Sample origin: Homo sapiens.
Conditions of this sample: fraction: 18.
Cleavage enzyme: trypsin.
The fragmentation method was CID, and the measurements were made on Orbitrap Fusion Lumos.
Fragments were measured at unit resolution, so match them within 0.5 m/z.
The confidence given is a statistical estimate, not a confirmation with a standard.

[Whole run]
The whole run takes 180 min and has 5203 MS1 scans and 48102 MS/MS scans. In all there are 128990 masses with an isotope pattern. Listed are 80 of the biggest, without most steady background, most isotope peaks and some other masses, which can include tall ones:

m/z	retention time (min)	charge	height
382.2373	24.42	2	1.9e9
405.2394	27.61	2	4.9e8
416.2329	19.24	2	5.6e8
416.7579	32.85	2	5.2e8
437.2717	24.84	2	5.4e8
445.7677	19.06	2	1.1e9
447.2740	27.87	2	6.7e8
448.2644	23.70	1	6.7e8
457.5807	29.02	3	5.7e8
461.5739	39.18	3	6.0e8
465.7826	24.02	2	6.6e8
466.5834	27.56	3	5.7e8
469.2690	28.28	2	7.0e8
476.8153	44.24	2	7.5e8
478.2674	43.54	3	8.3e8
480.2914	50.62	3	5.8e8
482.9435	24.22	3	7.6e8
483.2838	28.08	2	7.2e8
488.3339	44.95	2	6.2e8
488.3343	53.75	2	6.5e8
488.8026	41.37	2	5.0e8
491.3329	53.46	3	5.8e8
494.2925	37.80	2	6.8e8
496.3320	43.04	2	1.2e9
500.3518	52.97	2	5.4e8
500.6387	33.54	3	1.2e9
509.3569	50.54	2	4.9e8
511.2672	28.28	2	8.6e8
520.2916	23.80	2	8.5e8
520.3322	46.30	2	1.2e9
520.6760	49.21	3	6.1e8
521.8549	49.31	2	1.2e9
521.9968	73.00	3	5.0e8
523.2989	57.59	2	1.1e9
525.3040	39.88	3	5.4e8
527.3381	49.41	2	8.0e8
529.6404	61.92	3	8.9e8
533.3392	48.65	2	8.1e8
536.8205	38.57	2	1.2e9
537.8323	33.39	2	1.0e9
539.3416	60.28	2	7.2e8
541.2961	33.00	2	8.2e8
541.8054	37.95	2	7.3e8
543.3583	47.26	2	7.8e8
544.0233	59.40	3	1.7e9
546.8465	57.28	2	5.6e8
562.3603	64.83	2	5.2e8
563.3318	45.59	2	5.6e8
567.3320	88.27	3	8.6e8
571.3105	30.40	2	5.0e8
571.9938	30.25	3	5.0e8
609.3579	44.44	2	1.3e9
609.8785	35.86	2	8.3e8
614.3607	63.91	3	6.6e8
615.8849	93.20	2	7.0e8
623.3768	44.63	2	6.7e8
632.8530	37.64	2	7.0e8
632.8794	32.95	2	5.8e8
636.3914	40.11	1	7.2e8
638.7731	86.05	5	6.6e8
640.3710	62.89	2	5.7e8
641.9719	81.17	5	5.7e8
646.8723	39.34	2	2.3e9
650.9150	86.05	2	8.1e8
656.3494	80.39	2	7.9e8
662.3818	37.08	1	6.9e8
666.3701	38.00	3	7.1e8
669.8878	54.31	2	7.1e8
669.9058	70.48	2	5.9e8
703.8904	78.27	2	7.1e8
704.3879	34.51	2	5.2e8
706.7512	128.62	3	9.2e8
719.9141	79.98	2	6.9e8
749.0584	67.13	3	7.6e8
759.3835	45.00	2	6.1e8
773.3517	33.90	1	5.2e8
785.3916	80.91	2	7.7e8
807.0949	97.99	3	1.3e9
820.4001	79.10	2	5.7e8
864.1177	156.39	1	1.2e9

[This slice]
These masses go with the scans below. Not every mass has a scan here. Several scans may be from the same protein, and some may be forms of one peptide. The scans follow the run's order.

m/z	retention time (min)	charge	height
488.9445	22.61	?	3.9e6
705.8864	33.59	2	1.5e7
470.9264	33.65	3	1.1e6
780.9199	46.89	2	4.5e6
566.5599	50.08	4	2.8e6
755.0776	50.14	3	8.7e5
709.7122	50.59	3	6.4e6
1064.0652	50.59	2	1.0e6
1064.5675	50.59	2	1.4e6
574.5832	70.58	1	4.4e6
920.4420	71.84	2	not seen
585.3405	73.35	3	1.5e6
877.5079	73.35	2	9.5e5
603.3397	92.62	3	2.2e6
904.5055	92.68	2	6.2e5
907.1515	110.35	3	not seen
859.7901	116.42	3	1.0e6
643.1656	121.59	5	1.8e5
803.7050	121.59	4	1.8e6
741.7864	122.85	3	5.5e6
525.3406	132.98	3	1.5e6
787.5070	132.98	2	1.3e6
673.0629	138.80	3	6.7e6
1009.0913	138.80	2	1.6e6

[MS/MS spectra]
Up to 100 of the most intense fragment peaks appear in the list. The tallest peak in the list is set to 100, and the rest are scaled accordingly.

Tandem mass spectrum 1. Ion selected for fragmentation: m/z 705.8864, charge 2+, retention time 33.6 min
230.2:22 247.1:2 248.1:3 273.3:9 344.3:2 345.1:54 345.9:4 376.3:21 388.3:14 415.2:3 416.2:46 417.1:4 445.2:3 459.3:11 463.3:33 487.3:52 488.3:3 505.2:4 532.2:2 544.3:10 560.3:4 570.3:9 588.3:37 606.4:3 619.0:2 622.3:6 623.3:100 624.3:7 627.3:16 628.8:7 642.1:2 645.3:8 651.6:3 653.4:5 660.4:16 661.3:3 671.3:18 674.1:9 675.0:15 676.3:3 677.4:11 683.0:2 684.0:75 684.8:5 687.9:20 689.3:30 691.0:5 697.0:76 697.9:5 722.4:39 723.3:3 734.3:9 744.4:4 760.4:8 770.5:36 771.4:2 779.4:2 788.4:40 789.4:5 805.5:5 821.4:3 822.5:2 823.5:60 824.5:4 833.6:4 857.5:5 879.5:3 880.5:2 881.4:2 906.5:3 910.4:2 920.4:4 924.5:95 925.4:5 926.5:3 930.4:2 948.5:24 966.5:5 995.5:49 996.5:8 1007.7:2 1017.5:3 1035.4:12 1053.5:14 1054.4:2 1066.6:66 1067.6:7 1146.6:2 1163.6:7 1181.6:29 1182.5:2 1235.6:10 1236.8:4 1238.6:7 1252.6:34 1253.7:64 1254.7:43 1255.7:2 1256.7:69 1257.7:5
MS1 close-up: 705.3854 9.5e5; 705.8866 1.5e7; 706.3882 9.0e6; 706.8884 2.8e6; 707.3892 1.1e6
Identified fragments: 376.3 (y1 +K[TMT6plex]), 463.3 (y2 +S), 623.3 (y3 +C[Carbamidomethyl]), 722.4 (y4 +V), 823.5 (y5 +T), 924.5 (y6 +T), 995.5 (y7 +A), 1066.6 (y8 +A), 345.1 (b1 +[TMT6plex]-D), 416.2 (b2 +A), 487.3 (b3 +A), 588.3 (b4 +T), 689.3 (b5 +T), 788.4 (b6 +V), 948.5 (b7 +C[Carbamidomethyl]), 1035.4 (b8 +S), 606.4 (y3-NH3), 805.5 (y5-H2O), 906.5 (y6-H2O), 570.3 (b4-H2O), 671.3 (b5-H2O), 770.5 (b6-H2O), 930.4 (b7-H2O), 1017.5 (b8-H2O), 388.3 (a2), 459.3 (a3), 560.3 (a4), 760.4 (a6), 920.4 (a7), 697.0 (precursor-H2O²⁺), 417.1 (b2+i), 488.3 (b3+i), 624.3 (y3+i), 723.3 (y4+i), 771.4 (b6-H2O+i), 789.4 (b6+i), 824.5 (y5+i), 925.4 (y6+i), 996.5 (y7+i), 1067.6 (y8+i)
Proposed peptide: [TMT6plex]-DAATTVC[Carbamidomethyl]SK[TMT6plex]
Estimated confidence: 0.99
Source protein: Rho GTPase-activating protein 29 (ARHGAP29, Q52LW3)

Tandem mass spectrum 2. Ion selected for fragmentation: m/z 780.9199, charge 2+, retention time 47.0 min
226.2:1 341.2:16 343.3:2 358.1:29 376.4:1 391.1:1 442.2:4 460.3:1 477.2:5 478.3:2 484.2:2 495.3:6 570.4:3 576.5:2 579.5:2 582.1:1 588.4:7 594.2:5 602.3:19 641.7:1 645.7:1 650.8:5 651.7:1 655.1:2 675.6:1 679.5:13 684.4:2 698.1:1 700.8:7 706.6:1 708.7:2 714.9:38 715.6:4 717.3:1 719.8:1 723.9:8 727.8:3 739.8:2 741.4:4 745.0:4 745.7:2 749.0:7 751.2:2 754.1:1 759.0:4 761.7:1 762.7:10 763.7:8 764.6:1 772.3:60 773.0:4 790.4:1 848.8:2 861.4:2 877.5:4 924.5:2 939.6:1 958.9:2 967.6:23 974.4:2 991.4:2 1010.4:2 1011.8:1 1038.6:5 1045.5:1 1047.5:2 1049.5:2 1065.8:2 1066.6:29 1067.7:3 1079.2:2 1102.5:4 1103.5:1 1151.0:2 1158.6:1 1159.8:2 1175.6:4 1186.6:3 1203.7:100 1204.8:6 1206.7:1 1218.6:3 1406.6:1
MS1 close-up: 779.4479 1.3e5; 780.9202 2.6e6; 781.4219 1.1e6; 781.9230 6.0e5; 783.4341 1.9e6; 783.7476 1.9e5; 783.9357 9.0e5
Identified fragments: 358.1 (y4), 495.3 (y5 +H), 594.2 (y6 +V), 877.5 (y9 +GPE), 1218.6 (y12 +VQN), 343.3 (b1 +[TMT6plex]-L), 442.2 (b2 +V), 570.4 (b3 +Q), 684.4 (b4 +N), 741.4 (b5 +G), 967.6 (b7 +PE), 1066.6 (b8 +V), 1203.7 (b9 +H), 602.3 (b9²⁺), 679.5 (b11²⁺ +PG), 714.9 (b12²⁺ +A), 341.2 (y4-NH3), 477.2 (y5-H2O), 1102.5 (y11-NH3), 1186.6 (b9-NH3), 1038.6 (a8), 1175.6 (a9), 772.3 (precursor-H2O²⁺), 1067.7 (b8+i), 1103.5 (y11-NH3+i), 1204.8 (b9+i)
Proposed peptide: [TMT6plex]-LVQNGPEVHPGAN
Estimated confidence: 0.99
Source protein: DNA-directed RNA polymerase III subunit RPC1 (POLR3A, O14802)

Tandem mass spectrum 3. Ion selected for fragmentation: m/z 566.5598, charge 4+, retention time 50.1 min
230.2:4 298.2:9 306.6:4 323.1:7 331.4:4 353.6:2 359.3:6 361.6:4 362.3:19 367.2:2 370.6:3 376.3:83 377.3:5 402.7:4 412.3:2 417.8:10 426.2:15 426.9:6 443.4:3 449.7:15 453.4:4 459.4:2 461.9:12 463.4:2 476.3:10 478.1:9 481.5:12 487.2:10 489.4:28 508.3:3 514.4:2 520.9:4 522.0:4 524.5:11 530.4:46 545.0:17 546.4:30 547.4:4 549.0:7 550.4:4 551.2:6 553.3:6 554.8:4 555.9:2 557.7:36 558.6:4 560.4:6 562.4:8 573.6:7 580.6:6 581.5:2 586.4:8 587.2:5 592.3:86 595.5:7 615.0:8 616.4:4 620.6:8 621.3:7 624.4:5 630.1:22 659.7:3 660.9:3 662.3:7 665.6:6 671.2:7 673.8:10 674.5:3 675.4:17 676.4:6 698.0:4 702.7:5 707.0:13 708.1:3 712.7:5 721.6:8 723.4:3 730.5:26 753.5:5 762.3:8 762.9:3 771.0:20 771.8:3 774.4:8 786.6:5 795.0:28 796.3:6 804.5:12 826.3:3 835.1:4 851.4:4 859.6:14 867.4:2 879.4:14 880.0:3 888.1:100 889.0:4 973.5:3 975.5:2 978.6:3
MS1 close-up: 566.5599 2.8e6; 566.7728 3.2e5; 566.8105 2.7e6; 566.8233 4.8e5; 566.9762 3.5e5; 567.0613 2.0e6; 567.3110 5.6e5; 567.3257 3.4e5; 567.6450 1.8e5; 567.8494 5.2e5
Identified fragments: 376.3 (y1 +K[TMT6plex]), 489.4 (y2 +L), 546.4 (y3 +G), 675.4 (y4 +E), 804.5 (y5 +E), 707.0 (y11²⁺), 771.0 (y12²⁺ +Q), 367.2 (b1 +[TMT6plex]-H), 298.2 (b3²⁺ +NN), 723.4 (b4 +Q), 362.3 (b4²⁺), 851.4 (b5 +Q), 426.2 (b5²⁺), 461.9 (b6²⁺ +A), 673.8 (b10²⁺), 449.7 (b10³⁺), 730.5 (b11²⁺ +I), 795.0 (b12²⁺ +E), 530.4 (b12³⁺), 859.6 (b13²⁺ +E), 888.1 (b14²⁺ +G), 592.3 (b14³⁺), 721.6 (b11-H2O²⁺), 630.1 (b15³⁺ or b9²⁺), 377.3 (y1+i), 547.4 (y3+i), 676.4 (y4+i)
Proposed peptide: [TMT6plex]-HNNQQALSHSIEEGLK[TMT6plex]
Estimated confidence: 0.99
Source protein: E3 ubiquitin-protein ligase RING2 (RNF2, Q99496)

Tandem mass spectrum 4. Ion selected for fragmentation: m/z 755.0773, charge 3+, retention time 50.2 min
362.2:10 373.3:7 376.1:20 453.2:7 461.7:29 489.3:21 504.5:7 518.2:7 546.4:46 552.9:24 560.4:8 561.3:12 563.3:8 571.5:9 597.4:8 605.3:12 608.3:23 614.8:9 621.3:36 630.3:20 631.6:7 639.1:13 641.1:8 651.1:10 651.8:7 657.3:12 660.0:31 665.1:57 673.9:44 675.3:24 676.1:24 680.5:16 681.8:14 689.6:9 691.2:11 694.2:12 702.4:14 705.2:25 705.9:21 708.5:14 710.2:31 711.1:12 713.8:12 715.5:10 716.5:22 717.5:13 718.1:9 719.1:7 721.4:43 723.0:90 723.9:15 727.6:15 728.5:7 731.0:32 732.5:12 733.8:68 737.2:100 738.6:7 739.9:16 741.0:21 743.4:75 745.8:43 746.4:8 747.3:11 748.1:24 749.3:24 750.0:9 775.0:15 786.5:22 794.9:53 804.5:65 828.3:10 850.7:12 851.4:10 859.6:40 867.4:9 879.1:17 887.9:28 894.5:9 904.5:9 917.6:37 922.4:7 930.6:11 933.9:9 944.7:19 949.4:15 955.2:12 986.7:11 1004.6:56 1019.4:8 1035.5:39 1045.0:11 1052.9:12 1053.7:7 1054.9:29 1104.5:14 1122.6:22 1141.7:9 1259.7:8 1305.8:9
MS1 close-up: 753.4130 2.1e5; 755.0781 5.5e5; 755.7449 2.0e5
The same neutral mass as scan 3, in a different charge state and at about the same time. Recurring here: that scan's b5, b10²⁺, b12²⁺, b13²⁺, b14²⁺, y2, y3 and y5.
Identified fragments: 489.3 (y2 +LK[TMT6plex]), 546.4 (y3 +G), 804.5 (y5 +EE), 917.6 (y6 +I), 1004.6 (y7 +S), 1141.7 (y8 +H), 571.5 (y8²⁺), 614.8 (y9²⁺ +S), 851.4 (b5), 922.4 (b6 +A), 1035.5 (b7 +L), 518.2 (b7²⁺), 1122.6 (b8 +S), 1259.7 (b9 +H), 673.9 (b10²⁺ +S), 794.9 (b12²⁺ +IE), 859.6 (b13²⁺ +E), 887.9 (b14²⁺ +G), 944.7 (b15²⁺ +L), 904.5 (b6-H2O), 621.3 (b9-H2O²⁺), 721.4 (b11-H2O²⁺), 879.1 (b14-H2O²⁺), 453.2 (a2), 894.5 (a6), 630.3 (b9²⁺ or b15³⁺)
Proposed peptide: [TMT6plex]-HNNQQALSHSIEEGLK[TMT6plex]
Estimated confidence: 0.99
Source protein: E3 ubiquitin-protein ligase RING2 (RNF2, Q99496)

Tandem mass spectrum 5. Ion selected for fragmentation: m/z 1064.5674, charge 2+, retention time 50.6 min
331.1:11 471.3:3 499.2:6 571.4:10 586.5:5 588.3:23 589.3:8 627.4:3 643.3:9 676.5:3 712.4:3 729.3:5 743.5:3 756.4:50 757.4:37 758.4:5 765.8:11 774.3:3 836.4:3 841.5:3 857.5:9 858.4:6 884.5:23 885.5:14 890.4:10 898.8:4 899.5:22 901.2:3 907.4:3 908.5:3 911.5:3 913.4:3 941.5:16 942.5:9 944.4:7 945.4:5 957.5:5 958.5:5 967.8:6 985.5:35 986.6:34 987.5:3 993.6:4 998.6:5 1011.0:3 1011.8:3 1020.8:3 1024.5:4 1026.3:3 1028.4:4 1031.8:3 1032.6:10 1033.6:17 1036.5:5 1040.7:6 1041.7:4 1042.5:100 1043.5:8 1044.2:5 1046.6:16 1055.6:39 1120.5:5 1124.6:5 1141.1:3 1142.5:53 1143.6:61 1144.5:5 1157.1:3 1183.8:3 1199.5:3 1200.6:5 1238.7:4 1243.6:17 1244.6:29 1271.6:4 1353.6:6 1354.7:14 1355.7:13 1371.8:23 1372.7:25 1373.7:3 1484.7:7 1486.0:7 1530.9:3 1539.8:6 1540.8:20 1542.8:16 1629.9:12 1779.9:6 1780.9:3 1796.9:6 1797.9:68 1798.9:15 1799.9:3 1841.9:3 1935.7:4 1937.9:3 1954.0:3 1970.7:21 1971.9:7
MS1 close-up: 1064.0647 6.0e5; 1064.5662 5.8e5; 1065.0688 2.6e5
Identified fragments: 588.3 (y6), 857.5 (y9 +TPA), 944.4 (y10 +S), 1142.5 (y12 +PT), 1243.6 (y13 +T), 1484.7 (y15 +LQ), 1796.9 (y19), 331.1 (b1 +[TMT6plex]-T), 499.2 (b3 +PA), 586.5 (b4 +S), 643.3 (b5 +G), 884.5 (b7 +LQ), 985.5 (b8 +T), 1539.8 (b14), 1780.9 (b17 +PGS), 1124.6 (y12-H2O), 1779.9 (y19-NH3), 471.3 (a3), 957.5 (a8), 756.4 (y8 or b6), 1354.7 (b12-NH3 or y14-NH3), 1371.8 (b12 or y14), 589.3 (y6+i), 858.4 (y9+i), 885.5 (b7+i)
Proposed peptide: [TMT6plex]-TPASGLQTPTSTPAPGSATR as its M+1 isotope
Estimated confidence: 0.90
Not ruled out: [TMT6plex]-TPASGLQ[Deamidated]TPTSTPAPGSATR, 0.05
Either deamidation, or the instrument picked a heavier isotope.
Source protein: Splicing factor ESS-2 homolog (ESS2, Q96DF8)

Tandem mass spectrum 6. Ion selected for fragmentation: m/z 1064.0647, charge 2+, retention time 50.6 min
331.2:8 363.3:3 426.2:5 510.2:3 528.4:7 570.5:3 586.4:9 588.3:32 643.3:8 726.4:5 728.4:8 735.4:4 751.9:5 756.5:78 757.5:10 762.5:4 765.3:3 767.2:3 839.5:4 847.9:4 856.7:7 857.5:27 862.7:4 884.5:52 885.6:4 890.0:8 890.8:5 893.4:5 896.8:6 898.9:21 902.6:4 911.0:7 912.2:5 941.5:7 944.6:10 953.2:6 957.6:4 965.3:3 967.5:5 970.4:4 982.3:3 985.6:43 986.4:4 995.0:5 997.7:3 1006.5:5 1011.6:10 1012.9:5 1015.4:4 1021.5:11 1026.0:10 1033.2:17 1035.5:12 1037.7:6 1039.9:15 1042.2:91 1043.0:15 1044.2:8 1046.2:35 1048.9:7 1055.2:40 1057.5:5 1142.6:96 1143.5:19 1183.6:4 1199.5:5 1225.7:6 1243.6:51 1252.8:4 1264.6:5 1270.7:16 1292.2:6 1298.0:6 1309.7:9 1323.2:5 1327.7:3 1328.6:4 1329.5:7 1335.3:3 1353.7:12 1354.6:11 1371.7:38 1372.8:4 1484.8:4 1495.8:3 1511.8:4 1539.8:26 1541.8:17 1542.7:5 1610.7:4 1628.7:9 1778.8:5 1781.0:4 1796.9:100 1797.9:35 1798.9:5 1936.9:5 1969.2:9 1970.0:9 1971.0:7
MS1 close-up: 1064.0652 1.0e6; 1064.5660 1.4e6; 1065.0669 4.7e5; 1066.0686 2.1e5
Identified fragments: 588.3 (y6), 857.5 (y9 +TPA), 944.6 (y10 +S), 1142.6 (y12 +PT), 1243.6 (y13 +T), 1371.7 (y14 +Q), 1484.8 (y15 +L), 1541.8 (y16 +G), 1628.7 (y17 +S), 1796.9 (y19 +PA), 898.9 (y19²⁺), 331.2 (b1 +[TMT6plex]-T), 586.4 (b4 +PAS), 643.3 (b5 +G), 884.5 (b7 +LQ), 985.6 (b8 +T), 1183.6 (b10 +PT), 1270.7 (b11 +S), 1539.8 (b14 +TPA), 1781.0 (b17 +PGS), 839.5 (y9-H2O), 1225.7 (y13-H2O), 890.0 (y19-H2O²⁺), 967.5 (b8-H2O), 957.6 (a8), 1511.8 (a14), 756.5 (y8 or b6), 1353.7 (b12-H2O or y14-H2O), 1055.2 (precursor-H2O²⁺), 885.6 (b7+i), 986.4 (b8+i), 1143.5 (y12+i), 1372.8 (y14+i), 1542.7 (y16+i), 1797.9 (y19+i)
Proposed peptide: [TMT6plex]-TPASGLQTPTSTPAPGSATR
Estimated confidence: 0.99
Source protein: Splicing factor ESS-2 homolog (ESS2, Q96DF8)

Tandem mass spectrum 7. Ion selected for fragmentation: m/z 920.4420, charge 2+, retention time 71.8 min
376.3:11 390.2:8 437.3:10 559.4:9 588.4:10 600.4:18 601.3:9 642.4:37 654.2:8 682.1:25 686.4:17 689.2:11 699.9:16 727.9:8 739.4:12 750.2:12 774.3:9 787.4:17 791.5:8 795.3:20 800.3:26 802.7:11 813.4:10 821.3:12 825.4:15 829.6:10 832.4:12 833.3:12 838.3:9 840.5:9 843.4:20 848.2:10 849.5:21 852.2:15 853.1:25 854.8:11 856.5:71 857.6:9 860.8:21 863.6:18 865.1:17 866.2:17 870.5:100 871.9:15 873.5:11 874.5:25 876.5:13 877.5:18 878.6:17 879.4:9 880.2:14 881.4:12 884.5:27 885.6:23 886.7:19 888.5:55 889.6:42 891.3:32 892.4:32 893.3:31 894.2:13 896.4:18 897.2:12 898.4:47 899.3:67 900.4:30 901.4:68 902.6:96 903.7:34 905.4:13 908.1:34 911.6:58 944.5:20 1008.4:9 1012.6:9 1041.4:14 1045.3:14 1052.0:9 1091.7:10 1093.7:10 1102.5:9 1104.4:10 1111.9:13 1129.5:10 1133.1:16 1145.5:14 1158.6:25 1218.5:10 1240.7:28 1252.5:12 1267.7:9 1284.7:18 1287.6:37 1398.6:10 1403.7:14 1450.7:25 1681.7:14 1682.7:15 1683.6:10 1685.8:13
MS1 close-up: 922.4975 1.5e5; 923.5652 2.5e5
Identified fragments: 437.3 (y3 +VYR), 600.4 (y4 +Y), 843.4 (y6 +NE), 944.5 (y7 +T), 1158.6 (y9 +LT), 1287.6 (y10 +E), 1450.7 (y11 +Y), 390.2 (b1 +[TMT6plex]-C[Carbamidomethyl]), 795.3 (b4 +YEL), 896.4 (b5 +T), 1240.7 (b8 +TNE), 1403.7 (b9 +Y), 825.4 (y6-H2O), 911.6 (precursor-H2O²⁺), 601.3 (y4+i)
Proposed peptide: [TMT6plex]-C[Carbamidomethyl]YELTTNEYVYR
Estimated confidence: 0.90
Source protein: Glucosidase 2 subunit beta (PRKCSH, P14314)

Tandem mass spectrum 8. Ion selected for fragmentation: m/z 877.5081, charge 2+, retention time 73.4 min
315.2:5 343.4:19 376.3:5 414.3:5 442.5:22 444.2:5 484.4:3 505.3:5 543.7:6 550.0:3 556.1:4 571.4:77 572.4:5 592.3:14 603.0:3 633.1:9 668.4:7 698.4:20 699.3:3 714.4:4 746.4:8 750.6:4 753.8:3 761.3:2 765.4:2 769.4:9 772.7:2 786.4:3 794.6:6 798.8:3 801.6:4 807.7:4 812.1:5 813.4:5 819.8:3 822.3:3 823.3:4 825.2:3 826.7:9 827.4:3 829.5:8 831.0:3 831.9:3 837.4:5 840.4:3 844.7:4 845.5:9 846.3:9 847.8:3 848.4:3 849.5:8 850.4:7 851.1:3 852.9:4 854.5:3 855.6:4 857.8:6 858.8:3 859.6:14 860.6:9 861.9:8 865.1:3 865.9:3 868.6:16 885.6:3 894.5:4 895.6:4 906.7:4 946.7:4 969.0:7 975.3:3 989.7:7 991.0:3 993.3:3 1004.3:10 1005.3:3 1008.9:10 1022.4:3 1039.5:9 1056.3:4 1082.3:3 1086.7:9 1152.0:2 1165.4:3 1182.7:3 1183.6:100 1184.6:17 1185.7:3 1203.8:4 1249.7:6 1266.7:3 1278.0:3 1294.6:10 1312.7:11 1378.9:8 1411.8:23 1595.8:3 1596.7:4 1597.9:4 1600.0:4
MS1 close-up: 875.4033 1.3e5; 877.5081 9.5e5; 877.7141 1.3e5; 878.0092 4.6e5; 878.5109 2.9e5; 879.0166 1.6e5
Identified fragments: 376.3 (y1 +K[TMT6plex]), 505.3 (y2 +E), 633.1 (y3 +Q), 746.4 (y4 +I), 989.7 (y6 +EN), 1086.7 (y7 +P), 1183.6 (y8 +P), 592.3 (y8²⁺), 1312.7 (y9 +E), 1411.8 (y10 +V), 343.4 (b1 +[TMT6plex]-I), 442.5 (b2 +V), 571.4 (b3 +E), 668.4 (b4 +P), 765.4 (b5 +P), 894.5 (b6 +E), 1249.7 (b9 +NIQ), 1378.9 (b10 +E), 1294.6 (y9-H2O), 414.3 (a2), 868.6 (precursor-H2O²⁺), 572.4 (b3+i), 1184.6 (y8+i)
Proposed peptide: [TMT6plex]-IVEPPENIQEK[TMT6plex]
Estimated confidence: 0.99
Source protein: CCR4-NOT transcription complex subunit 1 (CNOT1, A5YKK6)

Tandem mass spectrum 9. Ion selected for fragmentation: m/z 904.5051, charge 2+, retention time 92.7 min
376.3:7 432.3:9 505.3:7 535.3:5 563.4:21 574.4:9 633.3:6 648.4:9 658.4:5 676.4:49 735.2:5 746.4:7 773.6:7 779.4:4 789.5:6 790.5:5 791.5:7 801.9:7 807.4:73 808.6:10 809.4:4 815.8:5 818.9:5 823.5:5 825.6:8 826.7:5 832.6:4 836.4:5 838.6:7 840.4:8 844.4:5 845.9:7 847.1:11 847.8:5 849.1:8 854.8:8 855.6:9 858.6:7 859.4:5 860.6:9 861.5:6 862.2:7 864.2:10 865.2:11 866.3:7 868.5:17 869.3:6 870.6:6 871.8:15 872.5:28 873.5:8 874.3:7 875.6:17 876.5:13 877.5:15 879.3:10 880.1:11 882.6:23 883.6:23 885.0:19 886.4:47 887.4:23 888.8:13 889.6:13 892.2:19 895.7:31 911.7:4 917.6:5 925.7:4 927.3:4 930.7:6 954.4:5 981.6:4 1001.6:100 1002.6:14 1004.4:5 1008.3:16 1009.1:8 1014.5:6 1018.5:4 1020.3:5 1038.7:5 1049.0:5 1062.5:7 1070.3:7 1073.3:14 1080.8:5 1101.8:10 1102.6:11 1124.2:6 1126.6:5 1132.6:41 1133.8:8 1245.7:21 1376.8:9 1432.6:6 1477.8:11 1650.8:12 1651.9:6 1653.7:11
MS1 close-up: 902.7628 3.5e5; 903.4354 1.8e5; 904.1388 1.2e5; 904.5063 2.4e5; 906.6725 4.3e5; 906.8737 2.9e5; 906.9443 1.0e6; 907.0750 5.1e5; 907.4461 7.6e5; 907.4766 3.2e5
Identified fragments: 376.3 (y1 +K[TMT6plex]), 505.3 (y2 +E), 633.3 (y3 +Q), 746.4 (y4 +L), 1001.6 (y7 +PSA), 1132.6 (y8 +M), 1245.7 (y9 +I), 1376.8 (y10 +M), 1477.8 (y11 +T), 432.3 (b2 +[TMT6plex]-TT), 563.4 (b3 +M), 676.4 (b4 +I), 807.4 (b5 +M), 1062.5 (b8 +PSA), 1432.6 (b11 +LQE), 658.4 (b4-H2O), 789.5 (b5-H2O), 886.4 (b6-H2O), 535.3 (a3), 648.4 (a4), 779.4 (a5), 895.7 (precursor-H2O²⁺), 1002.6 (y7+i)
Proposed peptide: [TMT6plex]-TTMIMPSALQEK[TMT6plex]
Estimated confidence: 0.99
Source protein: Rho GTPase-activating protein 29 (ARHGAP29, Q52LW3)

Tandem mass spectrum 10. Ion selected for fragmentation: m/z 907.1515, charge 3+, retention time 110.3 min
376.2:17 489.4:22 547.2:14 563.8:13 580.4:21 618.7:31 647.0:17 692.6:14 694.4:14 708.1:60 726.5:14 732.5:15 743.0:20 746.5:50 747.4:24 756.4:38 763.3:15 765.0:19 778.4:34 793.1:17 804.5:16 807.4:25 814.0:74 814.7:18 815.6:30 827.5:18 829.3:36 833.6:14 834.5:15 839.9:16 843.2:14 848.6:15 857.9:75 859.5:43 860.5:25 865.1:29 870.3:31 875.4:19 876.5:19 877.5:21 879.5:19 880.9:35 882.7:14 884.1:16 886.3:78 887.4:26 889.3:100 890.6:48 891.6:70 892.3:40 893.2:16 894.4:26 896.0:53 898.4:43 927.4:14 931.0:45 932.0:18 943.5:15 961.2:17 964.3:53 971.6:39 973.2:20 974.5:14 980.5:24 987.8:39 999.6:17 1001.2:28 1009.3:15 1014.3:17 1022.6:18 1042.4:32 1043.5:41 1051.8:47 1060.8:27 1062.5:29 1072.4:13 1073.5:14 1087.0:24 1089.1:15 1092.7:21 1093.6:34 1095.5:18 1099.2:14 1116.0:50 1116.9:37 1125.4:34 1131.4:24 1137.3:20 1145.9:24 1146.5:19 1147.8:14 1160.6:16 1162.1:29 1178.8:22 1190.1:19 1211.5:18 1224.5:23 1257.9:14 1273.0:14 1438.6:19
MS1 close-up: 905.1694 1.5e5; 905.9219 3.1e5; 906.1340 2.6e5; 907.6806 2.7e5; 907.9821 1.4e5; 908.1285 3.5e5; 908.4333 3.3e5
Identified fragments: 376.2 (y1 +K[TMT6plex]), 489.4 (y2 +I), 746.5 (y4 +QE), 859.5 (y5 +L), 1093.6 (y7 +SF), 829.3 (y11²⁺), 692.6 (b7²⁺), 756.4 (b8²⁺ +Q), 814.0 (b9²⁺ +D), 857.9 (b10²⁺ +S), 931.0 (b11²⁺ +F), 987.8 (b12²⁺ +L), 1051.8 (b13²⁺ +Q), 1116.0 (b14²⁺ +E), 747.4 (y4+i), 860.5 (y5+i)
Proposed peptide: [TMT6plex]-K[TMT6plex]SEFLC[Carbamidomethyl]C[Carbamidomethyl]QDSFLQEIK[TMT6plex]
Estimated confidence: 0.99
Source protein: DNA-directed RNA polymerase III subunit RPC1 (POLR3A, O14802)

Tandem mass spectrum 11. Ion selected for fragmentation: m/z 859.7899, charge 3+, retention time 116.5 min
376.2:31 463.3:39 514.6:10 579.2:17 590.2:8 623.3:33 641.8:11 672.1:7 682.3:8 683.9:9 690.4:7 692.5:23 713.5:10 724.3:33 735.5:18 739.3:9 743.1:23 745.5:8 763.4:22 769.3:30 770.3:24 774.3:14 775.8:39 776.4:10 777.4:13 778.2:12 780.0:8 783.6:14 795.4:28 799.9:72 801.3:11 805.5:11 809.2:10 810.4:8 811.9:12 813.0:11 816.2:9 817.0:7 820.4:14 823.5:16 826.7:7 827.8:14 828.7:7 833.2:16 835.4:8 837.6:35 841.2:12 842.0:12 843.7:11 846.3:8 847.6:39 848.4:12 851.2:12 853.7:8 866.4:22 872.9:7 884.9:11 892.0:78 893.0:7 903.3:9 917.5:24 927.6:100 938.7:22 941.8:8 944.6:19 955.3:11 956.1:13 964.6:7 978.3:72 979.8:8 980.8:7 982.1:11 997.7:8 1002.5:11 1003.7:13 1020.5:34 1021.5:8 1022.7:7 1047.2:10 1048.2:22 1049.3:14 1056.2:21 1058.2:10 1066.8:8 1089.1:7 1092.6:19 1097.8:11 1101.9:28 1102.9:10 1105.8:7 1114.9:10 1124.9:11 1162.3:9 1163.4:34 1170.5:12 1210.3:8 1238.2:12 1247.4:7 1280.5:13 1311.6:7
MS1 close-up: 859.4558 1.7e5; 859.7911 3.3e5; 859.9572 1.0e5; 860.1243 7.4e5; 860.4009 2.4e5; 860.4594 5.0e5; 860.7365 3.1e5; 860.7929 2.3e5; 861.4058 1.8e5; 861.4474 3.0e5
Identified fragments: 376.2 (y1 +K[TMT6plex]), 463.3 (y2 +S), 623.3 (y3 +C[Carbamidomethyl]), 724.3 (y4 +T), 795.4 (y5 +A), 866.4 (y6 +A), 1092.6 (y8 +LL), 944.6 (y16²⁺), 690.4 (b5), 1020.5 (b8 +DSQ), 799.9 (b14²⁺), 892.0 (b16²⁺ +LA), 927.6 (b17²⁺ +A), 978.3 (b18²⁺ +T), 1058.2 (b19²⁺ +C[Carbamidomethyl]), 847.6 (b15-H2O²⁺), 1021.5 (b8+i)
Proposed peptide: [TMT6plex]-TSGSQDSQPSPLALLAATC[Carbamidomethyl]SK[TMT6plex]
Estimated confidence: 0.99
Source protein: Transcription factor Sp4 (SP4, Q02446)

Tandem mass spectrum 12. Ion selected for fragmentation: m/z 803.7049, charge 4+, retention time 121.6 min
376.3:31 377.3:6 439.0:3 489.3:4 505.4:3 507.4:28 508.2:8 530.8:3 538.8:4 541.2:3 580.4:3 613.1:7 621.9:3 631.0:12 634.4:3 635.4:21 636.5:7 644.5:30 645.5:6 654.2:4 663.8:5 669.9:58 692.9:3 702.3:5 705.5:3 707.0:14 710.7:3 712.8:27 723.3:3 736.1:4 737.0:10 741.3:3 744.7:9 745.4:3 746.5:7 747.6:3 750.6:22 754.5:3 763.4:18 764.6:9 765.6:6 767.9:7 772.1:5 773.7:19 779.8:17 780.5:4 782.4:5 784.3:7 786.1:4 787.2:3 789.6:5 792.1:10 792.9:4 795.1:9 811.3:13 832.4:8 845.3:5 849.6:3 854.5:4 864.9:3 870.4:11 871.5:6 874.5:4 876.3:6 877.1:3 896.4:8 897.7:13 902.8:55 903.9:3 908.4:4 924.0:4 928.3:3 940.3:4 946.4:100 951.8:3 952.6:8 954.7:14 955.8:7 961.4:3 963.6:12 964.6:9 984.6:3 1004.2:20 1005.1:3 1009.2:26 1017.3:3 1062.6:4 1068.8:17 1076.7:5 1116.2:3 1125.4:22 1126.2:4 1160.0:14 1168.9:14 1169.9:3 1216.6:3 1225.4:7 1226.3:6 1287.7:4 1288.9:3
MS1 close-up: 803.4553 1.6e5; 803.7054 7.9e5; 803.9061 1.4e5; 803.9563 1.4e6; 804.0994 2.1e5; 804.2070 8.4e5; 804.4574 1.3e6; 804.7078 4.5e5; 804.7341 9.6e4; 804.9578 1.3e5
Identified fragments: 376.3 (y1 +K[TMT6plex]), 507.4 (y2 +M), 635.4 (y3 +Q), 763.4 (y4 +Q), 963.6 (y6 +SL), 1076.7 (y7 +I), 644.5 (b7²⁺), 897.7 (b12²⁺), 954.7 (b13²⁺ +N), 1004.2 (b14²⁺ +V), 1068.8 (b15²⁺ +E), 1125.4 (b16²⁺ +I), 1168.9 (b17²⁺ +S), 489.3 (y2-H2O), 745.4 (y4-H2O), 377.3 (y1+i), 508.2 (y2+i), 636.5 (y3+i), 764.6 (y4+i), 964.6 (y6+i)
Proposed peptide: [TMT6plex]-VK[TMT6plex]PVFEEPPNPTNVEISLQQMK[TMT6plex]
Estimated confidence: 0.99
Source protein: Tropomodulin-2 (TMOD2, Q9NZR1)

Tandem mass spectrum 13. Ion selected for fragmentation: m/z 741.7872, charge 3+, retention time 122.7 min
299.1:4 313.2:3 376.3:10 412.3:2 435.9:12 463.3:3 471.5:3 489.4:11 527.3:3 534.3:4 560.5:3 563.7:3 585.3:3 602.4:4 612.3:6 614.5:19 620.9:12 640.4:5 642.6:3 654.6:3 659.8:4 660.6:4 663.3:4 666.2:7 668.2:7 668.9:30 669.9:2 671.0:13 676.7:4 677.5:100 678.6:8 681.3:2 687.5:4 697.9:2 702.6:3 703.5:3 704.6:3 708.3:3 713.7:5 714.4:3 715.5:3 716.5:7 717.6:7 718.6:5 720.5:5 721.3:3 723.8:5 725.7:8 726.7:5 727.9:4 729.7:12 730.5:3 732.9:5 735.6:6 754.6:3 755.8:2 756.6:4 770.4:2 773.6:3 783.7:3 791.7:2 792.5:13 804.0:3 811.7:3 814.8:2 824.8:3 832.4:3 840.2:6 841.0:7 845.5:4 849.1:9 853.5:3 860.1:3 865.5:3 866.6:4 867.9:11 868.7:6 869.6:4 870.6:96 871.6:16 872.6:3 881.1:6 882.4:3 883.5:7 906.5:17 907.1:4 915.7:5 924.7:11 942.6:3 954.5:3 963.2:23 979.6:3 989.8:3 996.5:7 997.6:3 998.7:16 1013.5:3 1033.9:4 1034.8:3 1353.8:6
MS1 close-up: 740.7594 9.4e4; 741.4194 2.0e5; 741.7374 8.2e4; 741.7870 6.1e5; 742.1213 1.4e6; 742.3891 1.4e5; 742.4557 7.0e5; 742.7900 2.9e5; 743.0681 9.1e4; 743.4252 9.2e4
Identified fragments: 376.3 (y1 +K[TMT6plex]), 489.4 (y2 +L), 602.4 (y3 +L), 716.5 (y4 +N), 773.6 (y5 +G), 870.6 (y6 +P), 435.9 (y6²⁺), 614.5 (y7²⁺ +K[TMT6plex]), 671.0 (y8²⁺ +L), 792.5 (y10²⁺ +NE), 849.1 (y11²⁺ +I), 906.5 (y12²⁺ +D), 963.2 (y13²⁺ +L), 998.7 (y14²⁺ +A), 299.1 (b3 +NLA), 412.3 (b4 +L), 527.3 (b5 +D), 640.4 (b6 +I), 883.5 (b8 +NE), 996.5 (b9 +L), 1353.8 (b10 +K[TMT6plex]), 677.5 (b10²⁺), 725.7 (b11²⁺ +P), 867.9 (b14²⁺ +GNL), 924.7 (b15²⁺ +L), 871.6 (y6+i), 997.6 (b9+i)
Proposed peptide: NLALDINELK[TMT6plex]PGNLLK[TMT6plex]
Estimated confidence: 0.99
Source protein: CCR4-NOT transcription complex subunit 1 (CNOT1, A5YKK6)

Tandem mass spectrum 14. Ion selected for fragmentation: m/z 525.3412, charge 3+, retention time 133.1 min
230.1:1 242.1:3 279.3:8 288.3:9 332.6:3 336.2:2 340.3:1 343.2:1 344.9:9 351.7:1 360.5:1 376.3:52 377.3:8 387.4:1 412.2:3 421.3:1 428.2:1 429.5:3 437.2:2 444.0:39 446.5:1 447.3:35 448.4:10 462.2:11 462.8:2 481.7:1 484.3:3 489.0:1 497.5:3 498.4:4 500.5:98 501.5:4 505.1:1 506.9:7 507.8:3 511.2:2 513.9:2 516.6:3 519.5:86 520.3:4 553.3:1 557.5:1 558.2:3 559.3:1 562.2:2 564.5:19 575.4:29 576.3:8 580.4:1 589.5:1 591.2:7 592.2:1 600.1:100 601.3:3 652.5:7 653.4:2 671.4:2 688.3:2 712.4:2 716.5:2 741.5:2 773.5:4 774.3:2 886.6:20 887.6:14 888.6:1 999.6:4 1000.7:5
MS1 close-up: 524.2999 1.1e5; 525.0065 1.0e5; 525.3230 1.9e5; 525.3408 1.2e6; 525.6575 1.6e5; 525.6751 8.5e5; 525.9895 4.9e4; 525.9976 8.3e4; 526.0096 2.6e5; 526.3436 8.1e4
Identified fragments: 376.3 (y1 +K[TMT6plex]), 447.3 (y2 +A), 575.4 (y3 +Q), 288.3 (y3²⁺), 344.9 (y4²⁺ +L), 773.5 (b5), 886.6 (b6 +L), 444.0 (b6²⁺), 999.6 (b7 +L), 500.5 (b7²⁺), 564.5 (b8²⁺ +Q), 600.1 (b9²⁺ +A), 519.5 (precursor-H2O³⁺), 377.3 (y1+i), 448.4 (y2+i), 576.3 (y3+i), 774.3 (b5+i), 887.6 (b6+i)
Proposed peptide: [TMT6plex]-LPLYGLLQAK[TMT6plex]
Estimated confidence: 0.99
Source protein: Late secretory pathway protein AVL9 homolog (AVL9, Q8NBF6)

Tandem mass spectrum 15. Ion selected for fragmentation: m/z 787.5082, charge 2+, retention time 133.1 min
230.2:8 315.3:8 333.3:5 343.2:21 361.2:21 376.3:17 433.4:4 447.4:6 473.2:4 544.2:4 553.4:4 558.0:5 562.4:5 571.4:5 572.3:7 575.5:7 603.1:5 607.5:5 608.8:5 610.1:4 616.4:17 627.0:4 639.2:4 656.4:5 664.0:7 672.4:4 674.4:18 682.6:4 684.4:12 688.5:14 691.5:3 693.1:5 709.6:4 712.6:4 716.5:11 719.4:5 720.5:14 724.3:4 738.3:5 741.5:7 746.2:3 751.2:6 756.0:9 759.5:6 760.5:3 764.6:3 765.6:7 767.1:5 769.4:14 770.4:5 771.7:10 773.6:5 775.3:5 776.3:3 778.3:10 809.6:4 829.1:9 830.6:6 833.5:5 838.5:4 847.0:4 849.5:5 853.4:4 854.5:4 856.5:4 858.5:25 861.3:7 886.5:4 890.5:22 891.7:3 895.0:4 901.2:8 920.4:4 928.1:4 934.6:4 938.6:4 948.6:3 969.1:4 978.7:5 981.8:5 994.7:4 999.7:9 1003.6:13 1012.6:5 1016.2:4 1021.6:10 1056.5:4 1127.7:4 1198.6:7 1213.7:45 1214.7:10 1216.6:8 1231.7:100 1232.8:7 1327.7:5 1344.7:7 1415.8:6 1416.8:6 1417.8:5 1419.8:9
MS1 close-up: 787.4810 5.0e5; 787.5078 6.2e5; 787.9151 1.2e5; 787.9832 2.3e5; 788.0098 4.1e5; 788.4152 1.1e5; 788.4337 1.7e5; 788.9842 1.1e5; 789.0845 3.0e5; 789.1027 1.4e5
The same neutral mass as scan 14, in a different charge state and at about the same time. The peaks in common include that scan's b5, b6, b7, y1 and y2.
Identified fragments: 376.3 (y1 +K[TMT6plex]), 447.4 (y2 +A), 688.5 (y4 +LQ), 858.5 (y6 +GL), 1021.6 (y7 +Y), 1231.7 (y9 +PL), 616.4 (y9²⁺), 343.2 (b1 +[TMT6plex]-L), 553.4 (b3 +PL), 716.5 (b4 +Y), 773.6 (b5 +G), 886.5 (b6 +L), 999.7 (b7 +L), 1127.7 (b8 +Q), 1198.6 (b9 +A), 1003.6 (y7-H2O), 1213.7 (y9-H2O), 315.3 (a1), 778.3 (precursor-H2O²⁺), 1232.8 (y9+i)
Proposed peptide: [TMT6plex]-LPLYGLLQAK[TMT6plex]
Estimated confidence: 0.99
Source protein: Late secretory pathway protein AVL9 homolog (AVL9, Q8NBF6)

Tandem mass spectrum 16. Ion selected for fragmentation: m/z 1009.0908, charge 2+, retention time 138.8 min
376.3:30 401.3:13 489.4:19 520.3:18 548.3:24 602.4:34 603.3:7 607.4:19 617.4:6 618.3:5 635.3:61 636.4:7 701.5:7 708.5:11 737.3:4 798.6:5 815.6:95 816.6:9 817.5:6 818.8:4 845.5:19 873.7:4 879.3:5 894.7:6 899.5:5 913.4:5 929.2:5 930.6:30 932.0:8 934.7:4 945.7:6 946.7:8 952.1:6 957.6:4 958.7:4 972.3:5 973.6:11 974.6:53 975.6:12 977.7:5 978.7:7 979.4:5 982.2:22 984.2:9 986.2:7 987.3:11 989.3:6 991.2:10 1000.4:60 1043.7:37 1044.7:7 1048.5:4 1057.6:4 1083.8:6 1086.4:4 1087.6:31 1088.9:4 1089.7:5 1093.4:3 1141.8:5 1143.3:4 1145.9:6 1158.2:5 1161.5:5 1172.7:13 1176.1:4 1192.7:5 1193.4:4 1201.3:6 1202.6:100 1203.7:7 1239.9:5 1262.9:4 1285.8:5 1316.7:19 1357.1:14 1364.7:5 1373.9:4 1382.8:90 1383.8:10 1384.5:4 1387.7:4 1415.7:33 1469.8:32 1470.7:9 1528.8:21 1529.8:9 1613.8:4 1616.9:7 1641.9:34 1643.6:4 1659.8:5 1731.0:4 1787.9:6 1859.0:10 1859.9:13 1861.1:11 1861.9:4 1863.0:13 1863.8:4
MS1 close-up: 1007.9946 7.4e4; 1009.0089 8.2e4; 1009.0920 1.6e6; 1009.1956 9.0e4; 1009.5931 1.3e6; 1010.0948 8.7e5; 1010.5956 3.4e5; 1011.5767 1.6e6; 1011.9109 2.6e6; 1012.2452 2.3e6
Identified fragments: 376.3 (y1 +K[TMT6plex]), 489.4 (y2 +L), 602.4 (y3 +L), 701.5 (y4 +V), 815.6 (y5 +N), 930.6 (y6 +D), 1043.7 (y7 +L), 1172.7 (y8 +E), 1285.8 (y9 +L), 1382.8 (y10 +P), 1469.8 (y11 +S), 1616.9 (y12 +F), 1731.0 (y13 +N), 401.3 (b2 +[TMT6plex]-GN), 548.3 (b3 +F), 635.3 (b4 +S), 845.5 (b6 +PL), 974.6 (b7 +E), 1087.6 (b8 +L), 1202.6 (b9 +D), 1316.7 (b10 +N), 1415.7 (b11 +V), 1528.8 (b12 +L), 1641.9 (b13 +L), 798.6 (y5-NH3), 617.4 (b4-H2O), 957.6 (b7-NH3), 520.3 (a3), 607.4 (a4), 1000.4 (precursor-H2O²⁺), 603.3 (y3+i), 636.4 (b4+i), 816.6 (y5+i), 975.6 (b7+i), 1044.7 (y7+i), 1203.7 (b9+i), 1383.8 (y10+i), 1470.7 (y11+i), 1529.8 (b12+i)
Proposed peptide: [TMT6plex]-GNFSPLELDNVLLK[TMT6plex]
Estimated confidence: 0.99
Source protein: Rho GTPase-activating protein 29 (ARHGAP29, Q52LW3)

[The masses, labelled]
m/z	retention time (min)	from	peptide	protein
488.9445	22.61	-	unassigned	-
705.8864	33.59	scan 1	[TMT6plex]-DAATTVC[Carbamidomethyl]SK[TMT6plex]	ARHGAP29
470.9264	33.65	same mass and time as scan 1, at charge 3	[TMT6plex]-DAATTVC[Carbamidomethyl]SK[TMT6plex]	ARHGAP29
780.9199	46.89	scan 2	[TMT6plex]-LVQNGPEVHPGAN	POLR3A
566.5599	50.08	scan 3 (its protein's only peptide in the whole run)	[TMT6plex]-HNNQQALSHSIEEGLK[TMT6plex]	RNF2 (rests on one peptide)
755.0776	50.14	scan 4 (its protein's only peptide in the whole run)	[TMT6plex]-HNNQQALSHSIEEGLK[TMT6plex]	RNF2 (rests on one peptide)
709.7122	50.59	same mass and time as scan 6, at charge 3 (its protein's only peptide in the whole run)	[TMT6plex]-TPASGLQTPTSTPAPGSATR	ESS2 (rests on one peptide)
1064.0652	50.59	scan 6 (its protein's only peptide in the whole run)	[TMT6plex]-TPASGLQTPTSTPAPGSATR	ESS2 (rests on one peptide)
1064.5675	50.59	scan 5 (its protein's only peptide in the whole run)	[TMT6plex]-TPASGLQTPTSTPAPGSATR as its M+1 isotope	ESS2 (rests on one peptide)
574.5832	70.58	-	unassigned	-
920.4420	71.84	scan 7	[TMT6plex]-C[Carbamidomethyl]YELTTNEYVYR	PRKCSH
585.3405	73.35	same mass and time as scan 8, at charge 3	[TMT6plex]-IVEPPENIQEK[TMT6plex]	CNOT1
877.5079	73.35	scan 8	[TMT6plex]-IVEPPENIQEK[TMT6plex]	CNOT1
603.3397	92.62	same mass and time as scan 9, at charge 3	[TMT6plex]-TTMIMPSALQEK[TMT6plex]	ARHGAP29
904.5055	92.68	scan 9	[TMT6plex]-TTMIMPSALQEK[TMT6plex]	ARHGAP29
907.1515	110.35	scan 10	[TMT6plex]-K[TMT6plex]SEFLC[Carbamidomethyl]C[Carbamidomethyl]QDSFLQEIK[TMT6plex]	POLR3A
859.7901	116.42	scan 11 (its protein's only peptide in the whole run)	[TMT6plex]-TSGSQDSQPSPLALLAATC[Carbamidomethyl]SK[TMT6plex]	SP4 (rests on one peptide)
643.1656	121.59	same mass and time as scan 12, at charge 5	[TMT6plex]-VK[TMT6plex]PVFEEPPNPTNVEISLQQMK[TMT6plex]	TMOD2
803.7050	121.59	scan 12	[TMT6plex]-VK[TMT6plex]PVFEEPPNPTNVEISLQQMK[TMT6plex]	TMOD2
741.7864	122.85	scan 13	NLALDINELK[TMT6plex]PGNLLK[TMT6plex]	CNOT1
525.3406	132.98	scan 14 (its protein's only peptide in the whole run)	[TMT6plex]-LPLYGLLQAK[TMT6plex]	AVL9 (rests on one peptide)
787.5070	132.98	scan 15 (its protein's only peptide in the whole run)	[TMT6plex]-LPLYGLLQAK[TMT6plex]	AVL9 (rests on one peptide)
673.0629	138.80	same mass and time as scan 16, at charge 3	[TMT6plex]-GNFSPLELDNVLLK[TMT6plex]	ARHGAP29
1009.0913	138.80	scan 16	[TMT6plex]-GNFSPLELDNVLLK[TMT6plex]	ARHGAP29

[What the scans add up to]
- Scans 1, 9 and 16: 3 peptides of Rho GTPase-activating protein 29 (ARHGAP29, Q52LW3). These scans cover residues 187-200, 1060-1068 and 1094-1105 of its 1261 residues.
- Scans 2 and 10: 2 peptides of DNA-directed RNA polymerase III subunit RPC1 (POLR3A, O14802). These scans cover residues 407-419 and 955-970 of its 1390 residues.
- Scans 8 and 13: 2 peptides of CCR4-NOT transcription complex subunit 1 (CNOT1, A5YKK6). These scans cover residues 1088-1098 and 1289-1304 of its 2376 residues.